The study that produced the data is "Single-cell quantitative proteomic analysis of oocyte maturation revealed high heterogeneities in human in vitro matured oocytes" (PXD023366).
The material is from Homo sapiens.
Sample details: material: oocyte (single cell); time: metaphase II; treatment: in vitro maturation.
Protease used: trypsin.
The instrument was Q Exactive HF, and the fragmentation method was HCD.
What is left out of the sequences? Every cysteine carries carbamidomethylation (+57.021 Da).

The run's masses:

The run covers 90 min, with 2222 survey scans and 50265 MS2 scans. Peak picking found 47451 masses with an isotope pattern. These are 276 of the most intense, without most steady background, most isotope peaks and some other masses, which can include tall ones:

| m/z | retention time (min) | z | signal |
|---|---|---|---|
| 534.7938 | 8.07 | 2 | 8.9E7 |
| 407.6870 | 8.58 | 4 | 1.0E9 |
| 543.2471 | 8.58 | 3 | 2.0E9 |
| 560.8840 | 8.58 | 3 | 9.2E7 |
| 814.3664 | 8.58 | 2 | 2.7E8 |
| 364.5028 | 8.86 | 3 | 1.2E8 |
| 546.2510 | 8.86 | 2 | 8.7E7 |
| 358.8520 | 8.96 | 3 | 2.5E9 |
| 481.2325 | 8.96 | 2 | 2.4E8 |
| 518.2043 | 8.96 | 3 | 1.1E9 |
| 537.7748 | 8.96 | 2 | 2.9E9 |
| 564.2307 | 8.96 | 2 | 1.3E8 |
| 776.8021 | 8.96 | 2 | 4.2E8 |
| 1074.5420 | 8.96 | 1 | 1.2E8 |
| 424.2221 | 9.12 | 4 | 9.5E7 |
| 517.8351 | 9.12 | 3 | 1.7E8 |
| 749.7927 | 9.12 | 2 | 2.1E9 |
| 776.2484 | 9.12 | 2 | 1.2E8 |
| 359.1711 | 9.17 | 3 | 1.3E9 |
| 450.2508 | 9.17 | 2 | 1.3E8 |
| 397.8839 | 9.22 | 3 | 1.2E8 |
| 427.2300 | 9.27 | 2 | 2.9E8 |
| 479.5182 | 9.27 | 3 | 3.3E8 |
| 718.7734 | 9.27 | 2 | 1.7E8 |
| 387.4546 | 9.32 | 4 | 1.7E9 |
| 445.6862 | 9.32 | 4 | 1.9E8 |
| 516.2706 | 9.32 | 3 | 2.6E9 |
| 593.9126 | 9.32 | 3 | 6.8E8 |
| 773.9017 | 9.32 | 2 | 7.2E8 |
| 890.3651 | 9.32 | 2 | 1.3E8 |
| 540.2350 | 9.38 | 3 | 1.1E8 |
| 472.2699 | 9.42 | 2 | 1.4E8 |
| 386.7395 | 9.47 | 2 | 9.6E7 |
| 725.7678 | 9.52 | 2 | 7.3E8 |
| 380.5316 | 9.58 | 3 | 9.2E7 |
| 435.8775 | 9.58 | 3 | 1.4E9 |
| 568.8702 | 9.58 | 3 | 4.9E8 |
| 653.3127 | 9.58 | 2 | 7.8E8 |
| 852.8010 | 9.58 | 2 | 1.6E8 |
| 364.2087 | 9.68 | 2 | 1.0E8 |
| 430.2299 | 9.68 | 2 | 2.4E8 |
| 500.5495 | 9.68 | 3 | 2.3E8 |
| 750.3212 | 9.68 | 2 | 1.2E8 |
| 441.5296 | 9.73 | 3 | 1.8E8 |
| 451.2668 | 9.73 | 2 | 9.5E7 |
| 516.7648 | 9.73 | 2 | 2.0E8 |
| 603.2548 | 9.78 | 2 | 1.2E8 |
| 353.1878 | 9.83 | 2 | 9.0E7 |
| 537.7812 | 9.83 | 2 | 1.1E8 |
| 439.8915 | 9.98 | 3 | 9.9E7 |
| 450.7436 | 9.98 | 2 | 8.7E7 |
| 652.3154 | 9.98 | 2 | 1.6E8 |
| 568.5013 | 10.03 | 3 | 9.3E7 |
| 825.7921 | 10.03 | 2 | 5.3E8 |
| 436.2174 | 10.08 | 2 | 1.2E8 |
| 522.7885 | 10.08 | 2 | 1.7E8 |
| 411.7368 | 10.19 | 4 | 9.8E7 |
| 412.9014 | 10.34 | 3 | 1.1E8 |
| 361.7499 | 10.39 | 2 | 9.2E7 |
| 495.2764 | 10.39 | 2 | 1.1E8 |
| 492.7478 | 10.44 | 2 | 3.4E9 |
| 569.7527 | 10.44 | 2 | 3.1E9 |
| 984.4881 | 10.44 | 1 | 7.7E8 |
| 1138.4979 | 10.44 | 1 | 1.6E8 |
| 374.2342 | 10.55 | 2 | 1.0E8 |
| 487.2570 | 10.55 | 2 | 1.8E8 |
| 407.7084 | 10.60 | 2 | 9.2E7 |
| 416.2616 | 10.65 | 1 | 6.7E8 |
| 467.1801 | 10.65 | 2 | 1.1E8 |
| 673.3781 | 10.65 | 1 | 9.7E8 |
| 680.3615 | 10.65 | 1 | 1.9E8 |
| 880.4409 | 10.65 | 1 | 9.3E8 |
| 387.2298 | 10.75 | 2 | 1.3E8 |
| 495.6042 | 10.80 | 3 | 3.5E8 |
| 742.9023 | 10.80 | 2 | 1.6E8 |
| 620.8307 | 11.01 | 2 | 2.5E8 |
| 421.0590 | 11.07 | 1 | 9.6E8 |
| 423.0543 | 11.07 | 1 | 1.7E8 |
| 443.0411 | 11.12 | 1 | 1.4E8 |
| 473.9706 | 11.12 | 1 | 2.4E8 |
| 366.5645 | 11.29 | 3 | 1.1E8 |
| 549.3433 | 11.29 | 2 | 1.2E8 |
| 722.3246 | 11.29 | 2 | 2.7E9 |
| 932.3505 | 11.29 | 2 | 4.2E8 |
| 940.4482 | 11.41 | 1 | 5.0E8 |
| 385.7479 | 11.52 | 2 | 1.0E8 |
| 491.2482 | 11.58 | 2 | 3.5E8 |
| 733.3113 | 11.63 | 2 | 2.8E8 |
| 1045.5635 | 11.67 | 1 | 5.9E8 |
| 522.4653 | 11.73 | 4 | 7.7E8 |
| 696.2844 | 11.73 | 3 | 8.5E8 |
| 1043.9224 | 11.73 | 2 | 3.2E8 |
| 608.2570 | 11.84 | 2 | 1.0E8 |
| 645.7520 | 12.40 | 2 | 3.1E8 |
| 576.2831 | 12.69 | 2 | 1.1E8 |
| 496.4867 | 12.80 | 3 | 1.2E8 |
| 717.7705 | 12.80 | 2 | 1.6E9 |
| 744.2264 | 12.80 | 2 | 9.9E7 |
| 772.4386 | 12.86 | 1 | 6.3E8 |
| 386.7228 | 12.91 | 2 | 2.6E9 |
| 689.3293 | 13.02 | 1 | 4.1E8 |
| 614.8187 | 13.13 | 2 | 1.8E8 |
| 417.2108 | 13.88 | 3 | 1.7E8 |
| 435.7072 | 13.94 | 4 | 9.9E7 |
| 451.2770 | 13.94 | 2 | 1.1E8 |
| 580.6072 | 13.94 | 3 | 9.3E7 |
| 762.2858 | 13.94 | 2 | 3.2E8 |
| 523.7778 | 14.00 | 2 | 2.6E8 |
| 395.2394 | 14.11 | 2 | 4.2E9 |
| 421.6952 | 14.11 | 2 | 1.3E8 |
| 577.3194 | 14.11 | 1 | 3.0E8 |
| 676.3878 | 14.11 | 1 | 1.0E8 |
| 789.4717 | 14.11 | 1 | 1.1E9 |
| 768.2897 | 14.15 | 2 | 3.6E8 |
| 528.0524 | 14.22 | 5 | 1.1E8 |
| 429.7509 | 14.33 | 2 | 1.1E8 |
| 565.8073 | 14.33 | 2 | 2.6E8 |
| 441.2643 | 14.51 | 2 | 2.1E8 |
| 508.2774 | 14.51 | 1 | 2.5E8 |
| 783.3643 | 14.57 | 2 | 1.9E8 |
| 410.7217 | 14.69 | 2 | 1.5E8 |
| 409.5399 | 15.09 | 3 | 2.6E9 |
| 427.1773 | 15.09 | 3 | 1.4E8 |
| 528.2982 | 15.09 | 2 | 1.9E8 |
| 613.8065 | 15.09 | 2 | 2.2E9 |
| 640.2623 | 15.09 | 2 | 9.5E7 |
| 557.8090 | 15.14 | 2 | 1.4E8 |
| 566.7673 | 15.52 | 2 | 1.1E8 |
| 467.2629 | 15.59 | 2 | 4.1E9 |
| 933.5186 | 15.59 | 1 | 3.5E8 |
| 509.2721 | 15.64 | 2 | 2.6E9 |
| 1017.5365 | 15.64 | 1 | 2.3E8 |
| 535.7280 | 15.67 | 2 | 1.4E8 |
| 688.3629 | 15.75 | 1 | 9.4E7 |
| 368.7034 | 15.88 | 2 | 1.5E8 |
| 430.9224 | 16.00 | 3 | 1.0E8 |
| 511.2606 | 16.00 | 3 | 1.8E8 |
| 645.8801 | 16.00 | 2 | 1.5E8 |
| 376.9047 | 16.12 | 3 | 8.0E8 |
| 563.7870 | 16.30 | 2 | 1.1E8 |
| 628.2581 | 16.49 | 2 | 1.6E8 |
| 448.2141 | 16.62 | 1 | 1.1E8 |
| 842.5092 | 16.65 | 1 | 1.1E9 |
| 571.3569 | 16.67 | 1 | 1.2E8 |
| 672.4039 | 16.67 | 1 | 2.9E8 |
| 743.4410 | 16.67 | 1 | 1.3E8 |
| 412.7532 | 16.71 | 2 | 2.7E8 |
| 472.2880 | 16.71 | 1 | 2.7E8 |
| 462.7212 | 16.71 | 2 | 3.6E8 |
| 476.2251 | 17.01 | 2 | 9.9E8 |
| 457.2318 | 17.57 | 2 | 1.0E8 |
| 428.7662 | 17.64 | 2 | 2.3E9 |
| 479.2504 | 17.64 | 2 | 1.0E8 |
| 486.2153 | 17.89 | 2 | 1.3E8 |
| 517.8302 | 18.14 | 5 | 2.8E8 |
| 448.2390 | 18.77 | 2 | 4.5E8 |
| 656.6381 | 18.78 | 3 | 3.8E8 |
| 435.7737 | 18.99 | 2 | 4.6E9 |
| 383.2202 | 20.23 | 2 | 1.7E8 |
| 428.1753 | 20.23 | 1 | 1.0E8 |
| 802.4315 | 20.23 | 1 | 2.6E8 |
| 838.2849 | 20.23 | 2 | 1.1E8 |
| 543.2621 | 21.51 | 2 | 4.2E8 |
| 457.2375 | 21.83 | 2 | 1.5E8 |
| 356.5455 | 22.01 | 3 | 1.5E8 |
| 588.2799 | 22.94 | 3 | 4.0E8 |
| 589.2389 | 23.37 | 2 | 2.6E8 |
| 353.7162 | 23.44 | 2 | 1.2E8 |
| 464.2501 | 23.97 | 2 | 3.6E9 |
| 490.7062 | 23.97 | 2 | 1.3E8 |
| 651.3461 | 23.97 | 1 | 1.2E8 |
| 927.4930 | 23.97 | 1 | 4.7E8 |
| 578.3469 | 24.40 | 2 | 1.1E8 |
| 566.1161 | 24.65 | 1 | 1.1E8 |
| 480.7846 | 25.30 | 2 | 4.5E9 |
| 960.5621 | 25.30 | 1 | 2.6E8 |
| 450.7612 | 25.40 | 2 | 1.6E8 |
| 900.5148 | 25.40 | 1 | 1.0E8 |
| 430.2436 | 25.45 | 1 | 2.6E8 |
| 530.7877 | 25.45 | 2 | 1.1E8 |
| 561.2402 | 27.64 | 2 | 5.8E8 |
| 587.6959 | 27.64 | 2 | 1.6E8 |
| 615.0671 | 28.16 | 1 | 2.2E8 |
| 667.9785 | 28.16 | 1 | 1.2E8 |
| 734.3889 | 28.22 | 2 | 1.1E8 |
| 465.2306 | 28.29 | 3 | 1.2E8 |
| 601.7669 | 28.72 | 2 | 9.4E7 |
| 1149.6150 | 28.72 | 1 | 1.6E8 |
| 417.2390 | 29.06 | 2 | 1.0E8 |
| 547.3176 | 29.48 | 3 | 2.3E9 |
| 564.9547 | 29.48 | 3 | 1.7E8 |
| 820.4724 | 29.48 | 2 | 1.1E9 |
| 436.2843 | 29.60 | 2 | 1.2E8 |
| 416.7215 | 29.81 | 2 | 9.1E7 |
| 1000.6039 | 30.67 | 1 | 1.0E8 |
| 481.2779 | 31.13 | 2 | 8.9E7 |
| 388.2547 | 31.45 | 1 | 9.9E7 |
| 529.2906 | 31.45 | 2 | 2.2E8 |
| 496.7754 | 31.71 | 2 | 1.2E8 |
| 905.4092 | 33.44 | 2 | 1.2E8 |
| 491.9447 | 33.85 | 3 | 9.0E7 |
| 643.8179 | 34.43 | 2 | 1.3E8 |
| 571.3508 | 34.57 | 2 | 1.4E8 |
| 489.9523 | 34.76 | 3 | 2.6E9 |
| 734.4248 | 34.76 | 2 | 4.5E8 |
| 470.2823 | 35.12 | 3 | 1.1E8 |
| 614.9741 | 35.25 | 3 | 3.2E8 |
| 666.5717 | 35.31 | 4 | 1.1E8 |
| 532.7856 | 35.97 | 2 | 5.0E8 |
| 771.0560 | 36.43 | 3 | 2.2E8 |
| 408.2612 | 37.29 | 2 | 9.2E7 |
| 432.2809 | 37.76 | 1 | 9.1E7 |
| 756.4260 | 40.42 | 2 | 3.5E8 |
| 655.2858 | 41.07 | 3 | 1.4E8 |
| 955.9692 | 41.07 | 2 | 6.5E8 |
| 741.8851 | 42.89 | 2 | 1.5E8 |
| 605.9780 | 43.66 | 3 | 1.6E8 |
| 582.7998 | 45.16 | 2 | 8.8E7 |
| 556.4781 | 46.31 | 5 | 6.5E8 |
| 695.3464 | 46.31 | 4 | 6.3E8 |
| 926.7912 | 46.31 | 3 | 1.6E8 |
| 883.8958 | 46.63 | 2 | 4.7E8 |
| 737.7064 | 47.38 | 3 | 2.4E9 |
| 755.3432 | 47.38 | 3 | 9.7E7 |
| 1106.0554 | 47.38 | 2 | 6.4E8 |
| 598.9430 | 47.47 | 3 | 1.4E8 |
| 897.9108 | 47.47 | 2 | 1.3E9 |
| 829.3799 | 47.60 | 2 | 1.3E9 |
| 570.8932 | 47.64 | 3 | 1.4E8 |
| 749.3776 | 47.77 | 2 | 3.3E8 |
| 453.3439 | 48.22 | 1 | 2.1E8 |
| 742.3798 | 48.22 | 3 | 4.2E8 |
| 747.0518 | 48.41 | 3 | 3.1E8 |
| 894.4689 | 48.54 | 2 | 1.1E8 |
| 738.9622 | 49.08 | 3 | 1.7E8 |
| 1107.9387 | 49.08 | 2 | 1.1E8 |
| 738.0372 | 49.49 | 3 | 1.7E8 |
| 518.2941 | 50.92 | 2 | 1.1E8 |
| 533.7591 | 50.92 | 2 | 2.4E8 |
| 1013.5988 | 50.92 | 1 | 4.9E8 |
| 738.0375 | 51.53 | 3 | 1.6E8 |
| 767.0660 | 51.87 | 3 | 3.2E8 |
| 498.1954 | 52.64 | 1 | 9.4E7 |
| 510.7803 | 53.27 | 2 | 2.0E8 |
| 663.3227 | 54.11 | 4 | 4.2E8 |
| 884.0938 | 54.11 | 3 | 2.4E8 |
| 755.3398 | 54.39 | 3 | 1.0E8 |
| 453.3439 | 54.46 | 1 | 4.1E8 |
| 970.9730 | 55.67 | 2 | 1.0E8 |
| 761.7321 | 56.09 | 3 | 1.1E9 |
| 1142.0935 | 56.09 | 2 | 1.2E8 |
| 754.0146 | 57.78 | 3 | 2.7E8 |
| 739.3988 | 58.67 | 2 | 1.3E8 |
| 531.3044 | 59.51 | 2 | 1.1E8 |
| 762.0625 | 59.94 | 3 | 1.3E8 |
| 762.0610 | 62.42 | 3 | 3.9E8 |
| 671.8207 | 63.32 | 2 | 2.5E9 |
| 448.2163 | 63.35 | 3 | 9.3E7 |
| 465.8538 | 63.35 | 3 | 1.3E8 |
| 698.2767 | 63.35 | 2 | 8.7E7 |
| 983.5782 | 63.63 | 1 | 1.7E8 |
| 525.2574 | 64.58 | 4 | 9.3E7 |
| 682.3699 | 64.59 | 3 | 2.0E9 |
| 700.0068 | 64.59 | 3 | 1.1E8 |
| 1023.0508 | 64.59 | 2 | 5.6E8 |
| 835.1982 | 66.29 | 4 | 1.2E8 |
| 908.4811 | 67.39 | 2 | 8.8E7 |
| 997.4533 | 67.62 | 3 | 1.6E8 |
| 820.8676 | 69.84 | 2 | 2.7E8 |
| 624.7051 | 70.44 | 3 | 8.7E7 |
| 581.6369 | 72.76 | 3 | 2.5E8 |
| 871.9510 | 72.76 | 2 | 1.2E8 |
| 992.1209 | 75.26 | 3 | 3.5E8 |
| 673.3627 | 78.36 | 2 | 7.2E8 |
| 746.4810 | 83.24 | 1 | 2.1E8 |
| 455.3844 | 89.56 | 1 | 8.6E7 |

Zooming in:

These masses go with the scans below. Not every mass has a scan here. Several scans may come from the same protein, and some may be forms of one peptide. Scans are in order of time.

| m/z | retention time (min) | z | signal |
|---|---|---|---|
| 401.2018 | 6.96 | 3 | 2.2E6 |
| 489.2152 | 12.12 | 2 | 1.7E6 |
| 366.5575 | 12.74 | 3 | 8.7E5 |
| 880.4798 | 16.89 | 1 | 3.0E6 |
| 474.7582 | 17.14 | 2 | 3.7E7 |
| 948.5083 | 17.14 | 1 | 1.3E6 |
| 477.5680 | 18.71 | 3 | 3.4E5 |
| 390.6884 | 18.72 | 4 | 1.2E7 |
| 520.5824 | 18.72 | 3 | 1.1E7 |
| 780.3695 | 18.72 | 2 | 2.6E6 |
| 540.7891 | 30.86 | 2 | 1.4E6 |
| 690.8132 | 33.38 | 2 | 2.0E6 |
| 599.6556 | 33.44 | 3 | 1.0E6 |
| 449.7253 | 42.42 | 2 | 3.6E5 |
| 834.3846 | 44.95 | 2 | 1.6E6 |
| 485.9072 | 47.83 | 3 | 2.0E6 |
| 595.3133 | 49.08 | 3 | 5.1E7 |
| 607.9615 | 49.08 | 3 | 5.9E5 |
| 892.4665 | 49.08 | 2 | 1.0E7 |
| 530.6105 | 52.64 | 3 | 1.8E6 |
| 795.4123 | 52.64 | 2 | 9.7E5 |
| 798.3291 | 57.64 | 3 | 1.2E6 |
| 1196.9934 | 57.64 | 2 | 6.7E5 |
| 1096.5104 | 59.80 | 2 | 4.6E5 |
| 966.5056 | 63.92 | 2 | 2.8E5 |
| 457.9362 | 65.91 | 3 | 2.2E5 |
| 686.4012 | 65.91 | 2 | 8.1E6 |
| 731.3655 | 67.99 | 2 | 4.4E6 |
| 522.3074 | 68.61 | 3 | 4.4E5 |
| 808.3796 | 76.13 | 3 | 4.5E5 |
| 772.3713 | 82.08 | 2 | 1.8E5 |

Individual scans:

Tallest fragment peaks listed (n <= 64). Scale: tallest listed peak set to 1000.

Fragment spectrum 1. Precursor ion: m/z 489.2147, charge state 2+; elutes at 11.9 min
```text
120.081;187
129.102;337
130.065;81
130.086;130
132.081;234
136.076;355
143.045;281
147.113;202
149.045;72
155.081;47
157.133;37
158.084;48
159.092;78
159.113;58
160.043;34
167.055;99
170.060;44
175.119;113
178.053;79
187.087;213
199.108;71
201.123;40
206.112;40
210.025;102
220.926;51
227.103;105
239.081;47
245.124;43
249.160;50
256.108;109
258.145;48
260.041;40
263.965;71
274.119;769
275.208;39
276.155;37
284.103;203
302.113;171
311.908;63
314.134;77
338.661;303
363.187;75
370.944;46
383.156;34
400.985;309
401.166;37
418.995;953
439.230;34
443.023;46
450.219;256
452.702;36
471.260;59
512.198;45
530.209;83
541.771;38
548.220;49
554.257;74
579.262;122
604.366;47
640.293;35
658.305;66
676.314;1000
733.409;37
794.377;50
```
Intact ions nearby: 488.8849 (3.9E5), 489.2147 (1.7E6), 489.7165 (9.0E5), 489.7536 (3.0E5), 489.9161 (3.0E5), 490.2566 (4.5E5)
Proposed peptide: DWPESSEK (prob. 0.99)
Peaks accounted for:
y1-H2O 129.102
y1-NH3 130.086
y1 147.113
imm W 159.092
y2-H2O 258.145
a2 274.119
y2 276.155
b2-H2O 284.103
b2 302.113
internal PES 314.134
y6^2 338.661
y3 363.187
internal PESS 401.166
y4 450.219
internal PESSE 530.209
y5 579.262
y6-H2O 658.305
y6 676.314

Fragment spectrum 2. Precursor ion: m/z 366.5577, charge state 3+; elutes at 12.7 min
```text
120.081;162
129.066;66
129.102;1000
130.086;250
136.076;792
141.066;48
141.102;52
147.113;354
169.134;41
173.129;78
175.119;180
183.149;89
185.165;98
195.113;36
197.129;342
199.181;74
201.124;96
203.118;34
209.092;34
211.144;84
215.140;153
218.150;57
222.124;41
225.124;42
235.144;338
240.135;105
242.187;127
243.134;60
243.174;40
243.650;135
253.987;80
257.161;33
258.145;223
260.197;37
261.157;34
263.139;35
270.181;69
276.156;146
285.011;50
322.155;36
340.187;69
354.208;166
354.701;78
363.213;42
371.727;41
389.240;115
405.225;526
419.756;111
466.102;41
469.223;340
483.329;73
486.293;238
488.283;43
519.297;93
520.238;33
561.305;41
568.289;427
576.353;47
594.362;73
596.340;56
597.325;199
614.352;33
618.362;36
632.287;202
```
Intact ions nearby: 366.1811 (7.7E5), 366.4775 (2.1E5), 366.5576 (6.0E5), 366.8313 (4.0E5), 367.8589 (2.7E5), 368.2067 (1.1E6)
Proposed peptide: ELLKQPLEK (prob. 0.99)
Peaks accounted for:
y1-H2O 129.102
y1-NH3 130.086
y1 147.113
a2 215.140
b2-H2O 225.124
b2 243.134
y4^2 243.650
y2-H2O 258.145
y2 276.156
internal PLE 340.187
y6-NH3^2 363.213
y6^2 371.727
y3 389.240
y7-NH3^2 419.756
internal LLKQ 483.329
y4 486.293
b5-H2O 594.362
y5-H2O 596.340
y5-NH3 597.325
y5 614.352

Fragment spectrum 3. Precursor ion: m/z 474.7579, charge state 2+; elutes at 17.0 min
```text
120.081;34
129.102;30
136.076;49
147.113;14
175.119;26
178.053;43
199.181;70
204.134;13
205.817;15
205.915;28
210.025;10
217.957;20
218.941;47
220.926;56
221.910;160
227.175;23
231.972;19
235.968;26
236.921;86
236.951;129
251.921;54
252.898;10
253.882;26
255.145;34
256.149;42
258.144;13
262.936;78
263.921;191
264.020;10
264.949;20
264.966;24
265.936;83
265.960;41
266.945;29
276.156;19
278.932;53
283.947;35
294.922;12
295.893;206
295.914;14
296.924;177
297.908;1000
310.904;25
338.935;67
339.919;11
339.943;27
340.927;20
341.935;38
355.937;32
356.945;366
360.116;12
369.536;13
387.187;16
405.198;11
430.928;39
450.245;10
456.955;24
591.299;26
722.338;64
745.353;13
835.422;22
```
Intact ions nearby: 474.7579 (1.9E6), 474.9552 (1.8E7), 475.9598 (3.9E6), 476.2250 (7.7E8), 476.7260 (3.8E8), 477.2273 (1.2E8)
Proposed peptide: ILMSVEEK (prob. 0.90)
Peaks accounted for:
y1-H2O 129.102
y1 147.113
a2 199.181
b2 227.175
y2-H2O 258.144
y2 276.156
y3-H2O 387.187
y3 405.198
y5 591.299
y6 722.338
y7 835.422

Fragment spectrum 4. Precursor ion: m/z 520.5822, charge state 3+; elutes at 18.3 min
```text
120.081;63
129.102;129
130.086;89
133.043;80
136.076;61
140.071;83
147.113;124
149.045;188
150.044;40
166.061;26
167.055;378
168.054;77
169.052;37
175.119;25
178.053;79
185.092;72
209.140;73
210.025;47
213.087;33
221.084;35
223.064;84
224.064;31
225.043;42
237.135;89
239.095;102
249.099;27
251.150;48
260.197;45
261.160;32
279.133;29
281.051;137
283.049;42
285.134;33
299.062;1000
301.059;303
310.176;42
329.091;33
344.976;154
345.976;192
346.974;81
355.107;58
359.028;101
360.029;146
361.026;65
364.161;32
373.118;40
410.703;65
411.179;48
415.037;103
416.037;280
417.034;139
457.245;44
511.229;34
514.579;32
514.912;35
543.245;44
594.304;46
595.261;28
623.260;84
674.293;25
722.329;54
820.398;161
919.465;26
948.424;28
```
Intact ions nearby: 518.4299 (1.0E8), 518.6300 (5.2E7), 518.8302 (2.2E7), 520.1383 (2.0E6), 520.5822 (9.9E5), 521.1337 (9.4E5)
Proposed peptide: ETCLHVPEHFYK (prob. 0.99)
Peaks accounted for:
imm F 120.081
y1-H2O 129.102
y1-NH3 130.086
imm C(cam) 133.043
imm Y 136.076
y1 147.113
b2-H2O 213.087
y2 310.176
b3-H2O 373.118
y6^2 410.703
y3 457.245
precursor-H2O^3 514.579
precursor-H2O^3 13C 514.912
b9-H2O^2 543.245
y4 594.304
b5-H2O 623.260
b6-H2O 722.329
y6 820.398
y7 919.465
b8-H2O 948.424

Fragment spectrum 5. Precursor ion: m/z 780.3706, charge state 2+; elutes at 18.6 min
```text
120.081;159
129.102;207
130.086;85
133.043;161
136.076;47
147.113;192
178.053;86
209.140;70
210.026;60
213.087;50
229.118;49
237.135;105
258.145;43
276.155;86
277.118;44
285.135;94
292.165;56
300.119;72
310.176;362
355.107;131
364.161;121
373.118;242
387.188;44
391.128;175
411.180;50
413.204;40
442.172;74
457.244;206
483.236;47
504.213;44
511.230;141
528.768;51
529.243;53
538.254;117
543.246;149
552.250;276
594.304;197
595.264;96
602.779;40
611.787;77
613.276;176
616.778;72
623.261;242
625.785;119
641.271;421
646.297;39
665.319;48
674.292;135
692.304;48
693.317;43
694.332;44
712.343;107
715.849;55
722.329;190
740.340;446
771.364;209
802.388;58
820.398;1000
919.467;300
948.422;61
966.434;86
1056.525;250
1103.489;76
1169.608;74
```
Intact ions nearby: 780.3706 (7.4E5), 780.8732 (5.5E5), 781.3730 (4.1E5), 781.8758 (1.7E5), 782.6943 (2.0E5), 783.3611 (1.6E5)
Same neutral mass as scan 4, at another charge and at about the same time. The peaks in common include that scan's y1, y2, y3, y4, y6 and y7.
Proposed peptide: ETCLHVPEHFYK (prob. 0.99)
Peaks accounted for:
imm F 120.081
y1-H2O 129.102
y1-NH3 130.086
imm C(cam) 133.043
imm Y 136.076
y1 147.113
internal HV-CO 209.140
b2-H2O 213.087
internal HV 237.135
internal HF 285.135
y2-H2O 292.165
y2 310.176
internal PEH 364.161
b3-H2O 373.118
b3 391.128
internal CLH 411.180
y3 457.244
b4 504.213
internal PEHF 511.230
y8^2 528.768
b9-H2O^2 543.246
b9^2 552.250
y4 594.304
a5 613.276
b10-H2O^2 616.778
b5-H2O 623.261
b10^2 625.785
b5 641.271
y10^2 665.319
internal PEHFY 674.292
a6 712.343
y11^2 715.849
b6-H2O 722.329
b6 740.340
precursor-H2O^2 771.364
y6-H2O 802.388
y6 820.398
y7 919.467
b8-H2O 948.422
b8 966.434
y8 1056.525
b9 1103.489
y9 1169.608

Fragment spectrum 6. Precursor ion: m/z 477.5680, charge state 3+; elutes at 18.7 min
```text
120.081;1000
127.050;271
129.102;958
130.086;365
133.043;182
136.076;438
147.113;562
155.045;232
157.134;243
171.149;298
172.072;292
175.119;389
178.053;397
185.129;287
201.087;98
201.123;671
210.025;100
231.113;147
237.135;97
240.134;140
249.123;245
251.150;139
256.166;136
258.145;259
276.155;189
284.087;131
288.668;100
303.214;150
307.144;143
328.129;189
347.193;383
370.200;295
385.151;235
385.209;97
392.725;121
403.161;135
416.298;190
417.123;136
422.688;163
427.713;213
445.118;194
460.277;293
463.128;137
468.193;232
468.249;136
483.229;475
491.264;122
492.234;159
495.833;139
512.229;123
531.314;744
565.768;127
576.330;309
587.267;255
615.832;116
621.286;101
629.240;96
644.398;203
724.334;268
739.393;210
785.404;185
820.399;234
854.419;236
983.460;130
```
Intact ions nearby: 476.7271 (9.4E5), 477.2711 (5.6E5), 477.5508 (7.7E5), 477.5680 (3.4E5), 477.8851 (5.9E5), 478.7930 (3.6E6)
Compared with scan 5, this peptide measures about 129.04 Da lighter. The peaks in common include that scan's y1 and y6. Shifted by that mass: that scan's b5 to 512.229 (b4 here).
Proposed peptide: TCLHVPEHFYK (prob. 0.50) or anything else (prob. 0.50)
Peaks accounted for:
imm F 120.081
y1-H2O 129.102
y1-NH3 130.086
imm C(cam) 133.043
imm Y 136.076
y1 147.113
b4 512.229
y6 820.399

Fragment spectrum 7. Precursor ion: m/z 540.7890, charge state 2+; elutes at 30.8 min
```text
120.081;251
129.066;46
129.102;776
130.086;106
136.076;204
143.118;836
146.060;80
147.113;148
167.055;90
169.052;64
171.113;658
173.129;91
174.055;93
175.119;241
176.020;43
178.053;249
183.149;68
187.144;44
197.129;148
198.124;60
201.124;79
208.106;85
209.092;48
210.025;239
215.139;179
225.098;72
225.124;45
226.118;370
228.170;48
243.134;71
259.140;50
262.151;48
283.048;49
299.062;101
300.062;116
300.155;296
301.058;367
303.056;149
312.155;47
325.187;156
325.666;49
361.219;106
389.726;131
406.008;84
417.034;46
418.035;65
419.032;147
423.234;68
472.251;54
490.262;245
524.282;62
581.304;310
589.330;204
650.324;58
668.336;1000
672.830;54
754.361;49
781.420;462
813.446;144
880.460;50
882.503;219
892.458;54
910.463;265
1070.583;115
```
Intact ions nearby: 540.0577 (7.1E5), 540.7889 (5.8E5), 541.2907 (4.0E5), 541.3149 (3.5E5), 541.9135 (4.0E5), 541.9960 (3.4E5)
Proposed peptide: GLEISGTFTR (prob. 0.99)
Peaks accounted for:
imm F 120.081
a2 143.118
b2 171.113
internal IS-CO 173.129
y1 175.119
internal IS 201.124
internal LE-CO 215.139
internal LE-H2O 225.124
internal LE 243.134
y2-NH3 259.140
b3 300.155
y6-H2O^2 325.666
y3 423.234
y4 524.282
y5 581.304
y6-H2O 650.324
y6 668.336
y7 781.420
y8-H2O 892.458
y8 910.463

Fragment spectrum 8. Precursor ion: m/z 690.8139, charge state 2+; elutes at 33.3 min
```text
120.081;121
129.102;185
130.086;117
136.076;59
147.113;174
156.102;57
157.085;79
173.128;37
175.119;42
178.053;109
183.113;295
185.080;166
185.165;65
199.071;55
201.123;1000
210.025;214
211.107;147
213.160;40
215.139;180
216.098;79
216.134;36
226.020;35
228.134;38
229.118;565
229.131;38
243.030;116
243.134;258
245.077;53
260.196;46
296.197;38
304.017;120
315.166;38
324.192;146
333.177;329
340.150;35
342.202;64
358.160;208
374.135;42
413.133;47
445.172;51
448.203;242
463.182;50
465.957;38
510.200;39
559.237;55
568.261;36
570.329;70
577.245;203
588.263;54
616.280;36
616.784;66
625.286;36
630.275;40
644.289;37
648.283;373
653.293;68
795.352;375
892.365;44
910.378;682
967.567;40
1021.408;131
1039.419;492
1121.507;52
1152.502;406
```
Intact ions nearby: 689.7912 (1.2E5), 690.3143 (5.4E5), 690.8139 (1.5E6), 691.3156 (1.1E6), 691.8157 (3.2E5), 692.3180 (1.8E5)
Proposed peptide: EVLEDFAEDGEK (prob. 0.99)
Peaks accounted for:
imm F 120.081
y1-H2O 129.102
y1-NH3 130.086
y1 147.113
internal VL-CO 185.165
a2 201.123
b2-H2O 211.107
internal VL 213.160
internal LE-CO 215.139
b2 229.118
internal LE 243.134
internal ED 245.077
y3-H2O 315.166
b3-H2O 324.192
y3 333.177
internal LED-H2O 340.150
b3 342.202
internal LED 358.160
y4 448.203
internal EDFA 463.182
y5-H2O 559.237
b5-H2O 568.261
y5 577.245
y6-H2O 630.275
y6 648.283
y7 795.352
y8-H2O 892.365
y8 910.378
y9-H2O 1021.408
y9 1039.419
y10 1152.502

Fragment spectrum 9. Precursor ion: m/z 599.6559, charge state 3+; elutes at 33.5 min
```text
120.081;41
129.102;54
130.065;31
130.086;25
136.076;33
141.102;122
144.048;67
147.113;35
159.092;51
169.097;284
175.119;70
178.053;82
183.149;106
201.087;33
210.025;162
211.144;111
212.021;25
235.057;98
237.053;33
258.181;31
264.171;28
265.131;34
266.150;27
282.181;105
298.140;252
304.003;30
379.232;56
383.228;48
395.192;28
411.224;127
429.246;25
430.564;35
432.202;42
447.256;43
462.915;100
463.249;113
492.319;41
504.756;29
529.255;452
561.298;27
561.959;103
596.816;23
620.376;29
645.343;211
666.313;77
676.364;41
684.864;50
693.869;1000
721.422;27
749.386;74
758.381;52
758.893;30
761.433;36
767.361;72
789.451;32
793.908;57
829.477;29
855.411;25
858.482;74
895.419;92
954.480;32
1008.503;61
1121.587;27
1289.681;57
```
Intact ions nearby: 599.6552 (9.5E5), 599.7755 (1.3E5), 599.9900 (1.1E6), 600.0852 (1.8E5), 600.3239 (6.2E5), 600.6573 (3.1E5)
Proposed peptide: LPAEPPALLQTHPPCR (prob. 0.99)
Peaks accounted for:
internal PA-CO 141.102
internal PA 169.097
y1 175.119
a2 183.149
internal AE 201.087
b2 211.144
b3-H2O 264.171
y4^2 265.131
internal PPA 266.150
b3 282.181
internal PAE 298.140
internal PPAL 379.232
a4 383.228
internal PAEP 395.192
b4 411.224
y3 432.202
internal PPALL 492.319
y8^2 504.756
y4 529.255
y9^2 561.298
y15^3 561.959
y10^2 596.816
internal PPALLQ 620.376
y11^2 645.343
y5 666.313
b7 676.364
y12-H2O^2 684.864
y12^2 693.869
y13-H2O^2 749.386
y6 767.361
b8 789.451
y14^2 793.908
y7 895.419
y8 1008.503
y9 1121.587
y11 1289.681

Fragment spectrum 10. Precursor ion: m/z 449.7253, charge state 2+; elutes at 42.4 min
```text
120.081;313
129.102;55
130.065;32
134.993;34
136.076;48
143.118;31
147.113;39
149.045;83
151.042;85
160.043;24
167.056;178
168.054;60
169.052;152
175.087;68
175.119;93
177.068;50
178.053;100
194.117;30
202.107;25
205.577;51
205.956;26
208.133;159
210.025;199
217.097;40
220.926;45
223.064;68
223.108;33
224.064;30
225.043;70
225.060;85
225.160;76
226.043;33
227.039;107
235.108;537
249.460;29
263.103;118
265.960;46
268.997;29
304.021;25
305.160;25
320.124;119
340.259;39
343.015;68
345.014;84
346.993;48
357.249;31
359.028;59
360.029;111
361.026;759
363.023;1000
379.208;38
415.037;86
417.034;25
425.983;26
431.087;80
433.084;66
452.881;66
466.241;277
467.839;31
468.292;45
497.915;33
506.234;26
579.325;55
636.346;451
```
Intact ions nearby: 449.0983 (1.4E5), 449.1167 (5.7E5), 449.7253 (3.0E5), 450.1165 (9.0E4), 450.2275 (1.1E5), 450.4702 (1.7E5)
Proposed peptide: DFGISGFR (prob. 0.98)
Peaks accounted for:
imm F 120.081
y1 175.119
a2 235.108
b2 263.103
y2-NH3 305.160
b3 320.124
y3 379.208
y4 466.241
y5 579.325
y6 636.346

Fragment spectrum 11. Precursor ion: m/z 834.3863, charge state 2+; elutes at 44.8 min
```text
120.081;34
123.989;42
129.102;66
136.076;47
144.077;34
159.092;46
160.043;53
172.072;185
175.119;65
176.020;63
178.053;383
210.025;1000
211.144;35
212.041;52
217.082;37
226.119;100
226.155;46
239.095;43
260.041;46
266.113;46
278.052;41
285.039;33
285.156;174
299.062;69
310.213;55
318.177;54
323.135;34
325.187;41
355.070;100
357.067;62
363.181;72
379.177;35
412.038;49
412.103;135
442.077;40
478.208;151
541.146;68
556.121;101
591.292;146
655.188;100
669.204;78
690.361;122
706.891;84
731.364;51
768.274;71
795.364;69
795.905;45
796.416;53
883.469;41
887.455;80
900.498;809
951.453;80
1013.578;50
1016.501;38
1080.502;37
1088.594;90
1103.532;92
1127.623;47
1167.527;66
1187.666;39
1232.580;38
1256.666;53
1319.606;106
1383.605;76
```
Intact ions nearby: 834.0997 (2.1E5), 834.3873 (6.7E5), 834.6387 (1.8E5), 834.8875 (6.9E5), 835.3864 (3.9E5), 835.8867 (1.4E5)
Proposed peptide: NGLSESEGVM(ox)WVGMR (prob. 0.75) or NGLSESEGVMWVGM(ox)R (prob. 0.15)
Peaks accounted for (top candidate):
a2 144.077
imm W 159.092
b2 172.072
y1 175.119
b3 285.156
y3 363.181
y6-CH4SO 731.364
y6 795.364
y8-CH4SO 887.455
y8 951.453
y9-CH4SO 1016.501
y9 1080.502
y10-CH4SO 1103.532
y10 1167.527
y11-CH4SO 1232.580
y12-CH4SO 1319.606
y12 1383.605

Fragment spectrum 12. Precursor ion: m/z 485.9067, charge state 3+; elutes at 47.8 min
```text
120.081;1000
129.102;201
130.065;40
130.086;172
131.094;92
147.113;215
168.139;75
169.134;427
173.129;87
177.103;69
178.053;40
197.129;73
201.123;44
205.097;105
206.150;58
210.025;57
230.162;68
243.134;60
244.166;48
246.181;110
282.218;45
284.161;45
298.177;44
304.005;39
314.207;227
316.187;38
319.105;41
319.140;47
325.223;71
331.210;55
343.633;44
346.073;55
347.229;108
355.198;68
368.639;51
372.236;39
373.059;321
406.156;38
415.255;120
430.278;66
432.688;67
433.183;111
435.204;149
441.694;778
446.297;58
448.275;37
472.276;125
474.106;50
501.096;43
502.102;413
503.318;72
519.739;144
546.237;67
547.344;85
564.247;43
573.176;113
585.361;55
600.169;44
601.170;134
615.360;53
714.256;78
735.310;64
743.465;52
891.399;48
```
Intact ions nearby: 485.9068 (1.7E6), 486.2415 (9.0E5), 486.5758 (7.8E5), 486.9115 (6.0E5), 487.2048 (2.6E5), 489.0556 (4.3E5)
Proposed peptide: FGNEVIPVTVTVK with an iron(III) ion in place of three protons (+52.911 Da); the site is not settled (prob. 0.90)
Peaks accounted for:
imm F 120.081
y1-H2O 129.102
y1-NH3 130.086
y1 147.113
a2 177.103
b2 205.097
y2 246.181
internal PVT 298.177
b3 319.140
y3 347.229
y7^2 372.236
y4 446.297
b4 501.096
y5 547.344
y7 743.465

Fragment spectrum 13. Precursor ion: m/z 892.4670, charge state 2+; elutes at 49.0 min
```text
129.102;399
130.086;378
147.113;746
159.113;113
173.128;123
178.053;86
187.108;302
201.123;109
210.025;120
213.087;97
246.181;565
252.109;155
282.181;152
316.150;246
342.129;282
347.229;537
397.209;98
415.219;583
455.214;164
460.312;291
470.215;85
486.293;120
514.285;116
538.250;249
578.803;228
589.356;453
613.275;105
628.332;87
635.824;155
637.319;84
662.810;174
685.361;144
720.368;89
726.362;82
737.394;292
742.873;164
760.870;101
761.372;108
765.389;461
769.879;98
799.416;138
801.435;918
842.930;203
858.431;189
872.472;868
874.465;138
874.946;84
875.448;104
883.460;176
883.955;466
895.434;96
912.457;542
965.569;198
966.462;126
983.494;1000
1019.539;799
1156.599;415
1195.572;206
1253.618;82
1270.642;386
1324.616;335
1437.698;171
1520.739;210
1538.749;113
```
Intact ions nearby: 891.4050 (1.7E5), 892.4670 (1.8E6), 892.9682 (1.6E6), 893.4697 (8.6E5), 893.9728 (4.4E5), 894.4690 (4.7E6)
Proposed peptide: VSLDVNHFAPDELTVK (prob. 0.99)
Peaks accounted for:
y1-H2O 129.102
y1-NH3 130.086
y1 147.113
a2 159.113
internal SL-CO 173.128
b2 187.108
internal SL 201.123
internal PD 213.087
y2 246.181
internal NH 252.109
b3-H2O 282.181
internal SLD 316.150
internal PDE 342.129
y3 347.229
b4-H2O 397.209
b4 415.219
internal PDEL 455.214
y4 460.312
internal NHFA 470.215
a5 486.293
b5 514.285
y10^2 578.803
y5 589.356
b6 628.332
y11^2 635.824
b12^2 662.810
y12^2 685.361
a7 737.394
y13^2 742.873
b14-H2O^2 760.870
b14-H2O^2 13C 761.372
b7 765.389
b14^2 769.879
y14^2 799.416
y7 801.435
y15^2 842.930
y8 872.472
precursor-H2O^2 883.460
precursor-NH3^2 883.955
b8-NH3 895.434
b8 912.457
b9-NH3 966.462
b9 983.494
y9 1019.539
y10 1156.599
b11 1195.572
y11-NH3 1253.618
y11 1270.642
b12 1324.616
b13 1437.698
b14-H2O 1520.739
b14 1538.749

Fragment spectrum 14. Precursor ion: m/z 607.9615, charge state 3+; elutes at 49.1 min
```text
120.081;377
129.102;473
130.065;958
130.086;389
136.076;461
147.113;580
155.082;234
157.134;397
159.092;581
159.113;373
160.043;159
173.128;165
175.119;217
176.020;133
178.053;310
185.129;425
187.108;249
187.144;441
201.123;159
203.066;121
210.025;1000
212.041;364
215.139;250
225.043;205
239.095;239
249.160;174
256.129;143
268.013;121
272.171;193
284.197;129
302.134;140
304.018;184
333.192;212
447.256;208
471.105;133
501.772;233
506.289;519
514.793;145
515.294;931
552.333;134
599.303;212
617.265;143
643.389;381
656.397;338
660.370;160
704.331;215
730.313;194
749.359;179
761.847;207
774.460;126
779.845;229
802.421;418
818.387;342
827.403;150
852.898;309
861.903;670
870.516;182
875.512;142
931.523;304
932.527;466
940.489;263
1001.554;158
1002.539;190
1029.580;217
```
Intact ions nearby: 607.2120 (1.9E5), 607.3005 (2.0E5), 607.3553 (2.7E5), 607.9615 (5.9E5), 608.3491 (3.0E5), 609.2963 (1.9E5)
Proposed peptide: VSLDVNHFAPDELTVK plus a calcium ion in place of two protons (+37.947 Da), site not determined (prob. 0.40) or anything else (prob. 0.60)
Peaks accounted for:
imm F 120.081
y1-H2O 129.102
y1-NH3 130.086
y1 147.113
a2 159.113
b2 187.108
b11^2 617.265
y12^2 704.331
y13^2 761.847
b14-H2O^2 779.845
y14^2 818.387
y15-H2O^2 852.898
y15^2 861.903

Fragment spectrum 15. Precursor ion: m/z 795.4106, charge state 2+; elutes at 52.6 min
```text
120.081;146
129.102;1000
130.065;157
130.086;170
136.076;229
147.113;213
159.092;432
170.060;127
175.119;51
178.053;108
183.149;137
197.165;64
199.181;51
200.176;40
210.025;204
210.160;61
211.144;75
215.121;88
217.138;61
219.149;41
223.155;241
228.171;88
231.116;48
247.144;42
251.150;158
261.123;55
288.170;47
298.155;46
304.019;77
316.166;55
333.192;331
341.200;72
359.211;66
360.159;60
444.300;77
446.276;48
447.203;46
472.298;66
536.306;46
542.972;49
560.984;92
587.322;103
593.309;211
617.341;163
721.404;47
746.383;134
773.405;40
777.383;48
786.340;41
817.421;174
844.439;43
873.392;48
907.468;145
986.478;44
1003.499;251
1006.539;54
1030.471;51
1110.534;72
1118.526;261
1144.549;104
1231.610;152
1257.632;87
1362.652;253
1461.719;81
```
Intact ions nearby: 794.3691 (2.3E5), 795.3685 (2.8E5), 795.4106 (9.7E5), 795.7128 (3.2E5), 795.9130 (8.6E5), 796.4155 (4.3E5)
Proposed peptide: KVMLDWAEGNLWK (prob. 0.99)
Peaks accounted for:
y1-H2O 129.102
y1-NH3 130.086
y1 147.113
imm W 159.092
a2 200.176
b2-H2O 210.160
b2-NH3 211.144
b2 228.171
internal VM 231.116
y2-NH3 316.166
y2 333.192
b3-H2O 341.200
b3 359.211
internal MLD 360.159
a4 444.300
y3 446.276
b4 472.298
b5 587.322
y5 617.341
y6 746.383
b6 773.405
y7 817.421
b7 844.439
y8-NH3 986.478
y8 1003.499
y9 1118.526
b10 1144.549
y10 1231.610
b11 1257.632
y11 1362.652
y12 1461.719

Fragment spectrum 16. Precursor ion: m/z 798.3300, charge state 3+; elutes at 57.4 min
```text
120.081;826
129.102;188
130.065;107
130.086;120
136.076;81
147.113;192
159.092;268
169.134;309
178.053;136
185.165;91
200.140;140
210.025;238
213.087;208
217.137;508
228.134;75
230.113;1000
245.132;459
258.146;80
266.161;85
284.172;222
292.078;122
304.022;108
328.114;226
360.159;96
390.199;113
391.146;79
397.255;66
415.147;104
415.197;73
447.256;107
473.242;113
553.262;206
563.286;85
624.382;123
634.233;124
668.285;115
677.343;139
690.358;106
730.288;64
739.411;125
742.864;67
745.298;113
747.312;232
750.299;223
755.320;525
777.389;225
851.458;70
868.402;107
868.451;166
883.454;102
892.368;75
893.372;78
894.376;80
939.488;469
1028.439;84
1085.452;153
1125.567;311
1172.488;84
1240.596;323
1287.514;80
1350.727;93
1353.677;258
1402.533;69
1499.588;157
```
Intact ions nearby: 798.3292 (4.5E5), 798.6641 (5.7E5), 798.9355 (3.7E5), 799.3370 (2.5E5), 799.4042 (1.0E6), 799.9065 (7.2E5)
Proposed peptide: MCVENIFPDDSGCISDYNEK (prob. 0.99)
Peaks accounted for:
imm F 120.081
y1-H2O 129.102
y1-NH3 130.086
imm Y 136.076
y1 147.113
y2-H2O 258.146
b2 292.078
internal PDD 328.114
y3 390.199
b3 391.146
internal PDDS 415.147
y4 553.262
b5 634.233
y5 668.285
b6-NH3 730.288
b6 747.312
y13^2 750.299
y6 755.320
y7 868.402
b7 894.376
y8 1028.439
y9 1085.452
y10 1172.488
y11 1287.514
y12 1402.533
y13 1499.588

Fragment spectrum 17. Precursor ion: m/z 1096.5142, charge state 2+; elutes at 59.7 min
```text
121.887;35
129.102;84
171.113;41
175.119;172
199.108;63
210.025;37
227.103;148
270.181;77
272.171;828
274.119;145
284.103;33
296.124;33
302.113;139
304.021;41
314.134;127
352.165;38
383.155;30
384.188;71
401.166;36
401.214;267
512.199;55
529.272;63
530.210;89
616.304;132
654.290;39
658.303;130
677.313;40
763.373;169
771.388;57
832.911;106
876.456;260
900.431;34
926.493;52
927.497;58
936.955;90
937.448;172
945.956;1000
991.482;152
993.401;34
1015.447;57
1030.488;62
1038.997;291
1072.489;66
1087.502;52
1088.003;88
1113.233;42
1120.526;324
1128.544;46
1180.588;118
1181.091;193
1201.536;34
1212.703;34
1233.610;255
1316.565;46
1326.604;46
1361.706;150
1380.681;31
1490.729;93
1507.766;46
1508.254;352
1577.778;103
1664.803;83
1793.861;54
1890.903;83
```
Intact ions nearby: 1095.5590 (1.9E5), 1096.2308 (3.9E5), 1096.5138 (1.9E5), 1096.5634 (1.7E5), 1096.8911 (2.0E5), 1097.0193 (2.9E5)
Relative to scan 1, the neutral mass is about 1214.60 Da heavier. The peaks in common include that scan's b2. Moved by the same mass: that scan's y1 to 1361.706 (y11 here), y3 to 1577.778 (y13 here), y4 to 1664.803 (y14 here), y5 to 1793.861 (y15 here), y6 to 1890.903 (y16 here).
Proposed peptide: DWPESSEKIEDIFSQPER (prob. 0.99)
Peaks accounted for:
y1 175.119
internal PE-CO 199.108
internal PE 227.103
a2 274.119
b2-H2O 284.103
internal PES-H2O 296.124
b2 302.113
internal PES 314.134
y3-NH3 384.188
internal PESS 401.166
y3 401.214
y4 529.272
internal PESSE 530.210
y5 616.304
internal PESSEK 658.303
y6 763.373
y14^2 832.911
y7 876.456
y16-H2O^2 936.955
y16-NH3^2 937.448
y16^2 945.956
y8 991.482
y17-NH3^2 1030.488
y17^2 1038.997
b9 1072.489
precursor-H2O^2 1087.502
precursor-NH3^2 1088.003
y9 1120.526
b10 1201.536
y10 1233.610
b11 1316.565
y11 1361.706
y13 1577.778
y14 1664.803
y15 1793.861
y16 1890.903

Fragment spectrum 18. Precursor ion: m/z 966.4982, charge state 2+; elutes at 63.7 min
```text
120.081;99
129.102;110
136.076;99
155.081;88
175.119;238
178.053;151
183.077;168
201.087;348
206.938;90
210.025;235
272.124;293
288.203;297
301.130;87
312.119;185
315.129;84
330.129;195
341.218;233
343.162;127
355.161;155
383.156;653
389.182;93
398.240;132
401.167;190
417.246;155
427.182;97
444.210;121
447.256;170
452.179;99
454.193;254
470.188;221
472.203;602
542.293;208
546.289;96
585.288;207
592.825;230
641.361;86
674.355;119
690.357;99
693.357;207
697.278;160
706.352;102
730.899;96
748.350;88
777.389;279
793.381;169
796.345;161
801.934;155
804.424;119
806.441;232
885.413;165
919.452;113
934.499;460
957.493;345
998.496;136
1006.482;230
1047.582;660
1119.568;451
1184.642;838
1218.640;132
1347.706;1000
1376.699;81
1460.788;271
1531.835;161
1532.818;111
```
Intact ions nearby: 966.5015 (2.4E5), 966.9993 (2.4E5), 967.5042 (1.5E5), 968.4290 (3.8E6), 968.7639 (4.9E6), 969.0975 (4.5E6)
Proposed peptide: EAEAAIYHLQLFEELR (prob. 0.99)
Peaks accounted for:
imm F 120.081
imm Y 136.076
y1 175.119
b2-H2O 183.077
b2 201.087
internal AEA 272.124
y2 288.203
internal YH 301.130
b3-H2O 312.119
b3 330.129
internal AEAA 343.162
b4-H2O 383.156
b4 401.167
y3 417.246
a5 444.210
b5-H2O 454.193
b5 472.203
y4 546.289
b6 585.288
y9^2 592.825
y10^2 674.355
y5 693.357
y11^2 730.899
b7 748.350
y13^2 801.934
y6 806.441
b8 885.413
y7 934.499
precursor-H2O^2 957.493
b9 998.496
y8 1047.582
y9 1184.642
y10 1347.706
y11 1460.788
y12 1531.835

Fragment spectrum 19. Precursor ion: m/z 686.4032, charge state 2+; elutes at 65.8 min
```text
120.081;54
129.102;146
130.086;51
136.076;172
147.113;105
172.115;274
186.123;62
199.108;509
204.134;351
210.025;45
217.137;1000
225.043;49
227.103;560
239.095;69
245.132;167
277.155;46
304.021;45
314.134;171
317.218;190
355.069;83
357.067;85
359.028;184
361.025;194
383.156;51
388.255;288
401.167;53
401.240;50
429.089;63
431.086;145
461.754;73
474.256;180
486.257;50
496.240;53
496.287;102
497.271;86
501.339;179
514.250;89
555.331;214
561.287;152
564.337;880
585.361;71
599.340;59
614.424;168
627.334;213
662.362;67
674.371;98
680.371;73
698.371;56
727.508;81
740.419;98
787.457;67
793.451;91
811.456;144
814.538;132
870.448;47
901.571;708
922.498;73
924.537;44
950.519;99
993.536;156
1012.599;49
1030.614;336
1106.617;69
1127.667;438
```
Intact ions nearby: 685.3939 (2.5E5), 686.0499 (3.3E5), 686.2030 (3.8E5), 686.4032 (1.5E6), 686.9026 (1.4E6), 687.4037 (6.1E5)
Proposed peptide: MLPESSLLIALGK (prob. 0.99)
Peaks accounted for:
y1-H2O 129.102
y1-NH3 130.086
y1 147.113
y2-H2O 186.123
internal PE-CO 199.108
y2 204.134
a2 217.137
internal PE 227.103
b2 245.132
internal PES 314.134
y3 317.218
y4 388.255
internal PESS 401.167
internal SSLL 401.240
y5 501.339
internal PESSL 514.250
y11-H2O^2 555.331
y11^2 564.337
y6 614.424
internal PESSLL 627.334
y7 727.508
y8 814.538
y9 901.571
y10-H2O 1012.599
y10 1030.614
y11 1127.667
Further peaks fit a co-eluting peptide: REPIPSLEAIYLLSPTEK, 3+, precursor 686.05. Ions: y4 474.256, b4 496.287, y5 561.287, y6 674.371, b6 680.371, y7 787.457, b7 793.451, b8 922.498, y8 950.519, b9 993.536, b10 1106.617

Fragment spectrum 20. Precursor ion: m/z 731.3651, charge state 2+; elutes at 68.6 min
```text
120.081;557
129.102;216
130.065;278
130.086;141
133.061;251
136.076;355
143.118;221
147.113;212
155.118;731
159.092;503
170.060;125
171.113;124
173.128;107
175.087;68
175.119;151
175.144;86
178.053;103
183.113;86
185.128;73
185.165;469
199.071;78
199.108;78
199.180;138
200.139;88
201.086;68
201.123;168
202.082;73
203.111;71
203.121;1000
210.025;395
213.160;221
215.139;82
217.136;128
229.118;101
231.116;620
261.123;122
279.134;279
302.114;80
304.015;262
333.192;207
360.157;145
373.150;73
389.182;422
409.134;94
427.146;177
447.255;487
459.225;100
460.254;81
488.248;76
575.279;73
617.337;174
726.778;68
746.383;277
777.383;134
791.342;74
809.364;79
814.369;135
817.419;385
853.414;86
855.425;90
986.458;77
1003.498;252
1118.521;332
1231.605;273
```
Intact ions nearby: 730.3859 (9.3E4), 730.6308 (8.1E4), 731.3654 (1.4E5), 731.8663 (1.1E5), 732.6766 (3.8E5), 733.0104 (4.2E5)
Against scan 15, this peptide measures about 128.09 Da lighter. Shared peaks include that scan's y1, y2, y5, y6, y7, y8, y9 and y10. Shifted by that mass: scan 15's b3 to 231.116 (b2 here), b5 to 459.225 (b4 here).
Proposed peptide: VMLDWAEGNLWK (prob. 0.99)
Peaks accounted for:
y1-H2O 129.102
y1-NH3 130.086
y1 147.113
imm W 159.092
a2 203.121
b2 231.116
y2 333.192
internal MLD 360.157
internal DWA 373.150
b4 459.225
y5 617.337
y6 746.383
y7 817.419
y8 1003.498
y9 1118.521
y10 1231.605

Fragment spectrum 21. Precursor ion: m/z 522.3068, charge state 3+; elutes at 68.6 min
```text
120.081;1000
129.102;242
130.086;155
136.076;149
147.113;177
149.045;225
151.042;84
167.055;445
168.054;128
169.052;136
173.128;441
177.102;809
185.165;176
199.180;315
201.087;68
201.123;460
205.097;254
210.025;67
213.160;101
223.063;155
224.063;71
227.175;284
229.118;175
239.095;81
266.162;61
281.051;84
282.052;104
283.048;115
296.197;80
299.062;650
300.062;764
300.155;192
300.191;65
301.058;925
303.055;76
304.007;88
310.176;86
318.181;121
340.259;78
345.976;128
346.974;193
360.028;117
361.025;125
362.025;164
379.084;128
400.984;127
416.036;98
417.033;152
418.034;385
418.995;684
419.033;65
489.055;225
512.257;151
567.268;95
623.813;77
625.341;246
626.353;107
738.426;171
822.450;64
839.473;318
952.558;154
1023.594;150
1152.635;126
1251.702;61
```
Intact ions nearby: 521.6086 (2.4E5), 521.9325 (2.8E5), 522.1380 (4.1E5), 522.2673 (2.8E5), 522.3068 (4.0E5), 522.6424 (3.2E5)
Proposed peptide: ISIVEALTLLNNHK (prob. 0.99)
Peaks accounted for:
y1-H2O 129.102
y1-NH3 130.086
y1 147.113
a2 173.128
b2 201.123
y2-H2O 266.162
b3-H2O 296.197
internal VEA 300.155
internal SIV 300.191
y4 512.257
y5 625.341
y11^2 626.353
y6 738.426
y7-NH3 822.450
y7 839.473
y8 952.558
y9 1023.594
y10 1152.635
y11 1251.702

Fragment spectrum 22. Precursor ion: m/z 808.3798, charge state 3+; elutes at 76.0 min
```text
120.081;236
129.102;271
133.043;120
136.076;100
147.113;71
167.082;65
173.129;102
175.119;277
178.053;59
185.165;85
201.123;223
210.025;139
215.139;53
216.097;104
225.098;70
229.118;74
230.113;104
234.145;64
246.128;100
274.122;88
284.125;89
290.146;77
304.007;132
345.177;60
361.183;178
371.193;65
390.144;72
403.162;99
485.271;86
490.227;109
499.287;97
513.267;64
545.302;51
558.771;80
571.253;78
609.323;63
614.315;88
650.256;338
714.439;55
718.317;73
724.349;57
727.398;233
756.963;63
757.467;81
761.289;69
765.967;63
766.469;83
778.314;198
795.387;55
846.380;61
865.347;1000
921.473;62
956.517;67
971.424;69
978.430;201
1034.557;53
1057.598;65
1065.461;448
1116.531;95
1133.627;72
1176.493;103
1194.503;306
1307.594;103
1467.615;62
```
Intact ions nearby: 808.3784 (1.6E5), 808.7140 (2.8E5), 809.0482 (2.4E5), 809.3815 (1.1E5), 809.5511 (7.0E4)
Proposed peptide: DLKQEITQCLESLSQCEADR (prob. 0.99)
Peaks accounted for:
imm C(cam) 133.043
y1 175.119
a2 201.123
internal IT 215.139
internal SQ 216.097
b2 229.118
internal TQ 230.113
internal CL-CO 246.128
internal CL 274.122
y2 290.146
y3 361.183
internal QEI 371.193
internal TQC 390.144
internal CLE 403.162
b4 485.271
y4 490.227
internal LKQE 499.287
b9^2 558.771
b5 614.315
y5 650.256
b6 727.398
y6-NH3 761.289
y6 778.314
y7 865.347
y8 978.430
y9 1065.461
b9 1116.531
y10-H2O 1176.493
y10 1194.503
y11 1307.594
y12 1467.615

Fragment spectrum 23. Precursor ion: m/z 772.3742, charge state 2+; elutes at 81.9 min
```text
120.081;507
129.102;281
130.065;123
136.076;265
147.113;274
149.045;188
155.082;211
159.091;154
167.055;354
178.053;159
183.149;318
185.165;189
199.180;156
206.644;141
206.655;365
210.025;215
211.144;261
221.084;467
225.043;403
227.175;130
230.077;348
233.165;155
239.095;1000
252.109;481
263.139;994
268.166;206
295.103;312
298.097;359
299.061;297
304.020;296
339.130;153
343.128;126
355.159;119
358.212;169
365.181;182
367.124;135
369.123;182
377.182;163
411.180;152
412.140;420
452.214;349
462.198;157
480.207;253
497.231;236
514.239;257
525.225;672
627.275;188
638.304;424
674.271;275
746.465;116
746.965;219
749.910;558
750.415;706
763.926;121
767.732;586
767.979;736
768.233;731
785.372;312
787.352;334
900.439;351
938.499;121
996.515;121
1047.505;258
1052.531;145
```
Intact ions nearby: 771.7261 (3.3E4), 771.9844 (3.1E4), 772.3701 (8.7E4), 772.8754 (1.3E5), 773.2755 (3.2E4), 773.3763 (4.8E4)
Proposed peptide: DNGPLFILCHNPF (prob. 0.99)
Peaks accounted for:
imm F 120.081
b2 230.077
y2 263.139
internal GPL 268.166
internal PLF 358.212
b4-NH3 367.124
y3 377.182
internal LCH 411.180
internal CHN 412.140
b5-NH3 480.207
b5 497.231
y4 514.239
internal LCHN 525.225
b6-NH3 627.275
y5 674.271
y6 787.352
y7 900.439
y8 1047.505

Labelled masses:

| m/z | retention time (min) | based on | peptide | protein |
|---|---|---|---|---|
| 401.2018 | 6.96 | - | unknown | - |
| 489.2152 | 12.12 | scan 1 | DWPESSEK | NLRP9 |
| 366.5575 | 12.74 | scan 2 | ELLKQPLEK | NLRP9 |
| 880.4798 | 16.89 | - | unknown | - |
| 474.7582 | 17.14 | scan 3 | ILMSVEEK | NLRP9 |
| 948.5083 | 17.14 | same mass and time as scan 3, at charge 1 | ILMSVEEK | NLRP9 |
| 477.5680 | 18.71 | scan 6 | TCLHVPEHFYK (uncertain) | NLRP9, if the peptide is right |
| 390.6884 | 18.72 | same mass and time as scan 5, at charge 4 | ETCLHVPEHFYK | NLRP9 |
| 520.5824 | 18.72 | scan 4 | ETCLHVPEHFYK | NLRP9 |
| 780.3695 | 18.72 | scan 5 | ETCLHVPEHFYK | NLRP9 |
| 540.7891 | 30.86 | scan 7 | GLEISGTFTR | AP1B1 |
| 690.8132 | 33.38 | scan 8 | EVLEDFAEDGEK | OPA1 |
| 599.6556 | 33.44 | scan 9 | LPAEPPALLQTHPPCR | AKAP1 |
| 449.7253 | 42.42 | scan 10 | DFGISGFR | ACCSL |
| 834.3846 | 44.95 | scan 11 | NGLSESEGVM(ox)WVGMR (site uncertain) | NLRP9 |
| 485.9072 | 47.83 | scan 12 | FGNEVIPVTVTVK with an iron(III) ion in place of three protons (+52.911 Da); the site is not settled | ACAT1 |
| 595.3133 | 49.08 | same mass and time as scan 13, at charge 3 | VSLDVNHFAPDELTVK | HSPB1 |
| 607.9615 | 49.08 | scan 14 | VSLDVNHFAPDELTVK with a calcium ion in place of two protons (+37.947 Da) (unlocalised) (only a guess) | HSPB1, if the peptide is right |
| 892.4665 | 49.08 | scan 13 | VSLDVNHFAPDELTVK | HSPB1 |
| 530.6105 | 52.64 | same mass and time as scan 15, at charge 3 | KVMLDWAEGNLWK | NLRP9 |
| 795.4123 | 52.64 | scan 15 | KVMLDWAEGNLWK | NLRP9 |
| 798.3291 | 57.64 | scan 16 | MCVENIFPDDSGCISDYNEK | NLRP9 |
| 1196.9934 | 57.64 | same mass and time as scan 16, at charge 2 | MCVENIFPDDSGCISDYNEK | NLRP9 |
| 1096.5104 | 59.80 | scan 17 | DWPESSEKIEDIFSQPER | NLRP9 |
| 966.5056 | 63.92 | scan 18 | EAEAAIYHLQLFEELR | PKM |
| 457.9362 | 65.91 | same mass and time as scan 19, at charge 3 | MLPESSLLIALGK | NLRP9 |
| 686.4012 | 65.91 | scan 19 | MLPESSLLIALGK | NLRP9 |
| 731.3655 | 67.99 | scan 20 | VMLDWAEGNLWK | NLRP9 |
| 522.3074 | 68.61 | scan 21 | ISIVEALTLLNNHK | NDUFAF4 |
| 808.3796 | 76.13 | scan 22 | DLKQEITQCLESLSQCEADR | NLRP9 |
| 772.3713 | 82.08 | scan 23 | DNGPLFILCHNPF | NLRP9 |

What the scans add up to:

- Scans 1, 2, 3, 4, 5, 11, 15, 16, 17, 19, 20, 22 and 23: 12 peptides of NACHT, LRR and PYD domains-containing protein 9 (NLRP9, Q7RTR0). These scans cover residues 28-36, 114-125, 164-176, 205-222, 265-277, 326-338, 418-432, 518-537, 596-615 and 961-968 of its 991 residues. Scan 6 may belong here too.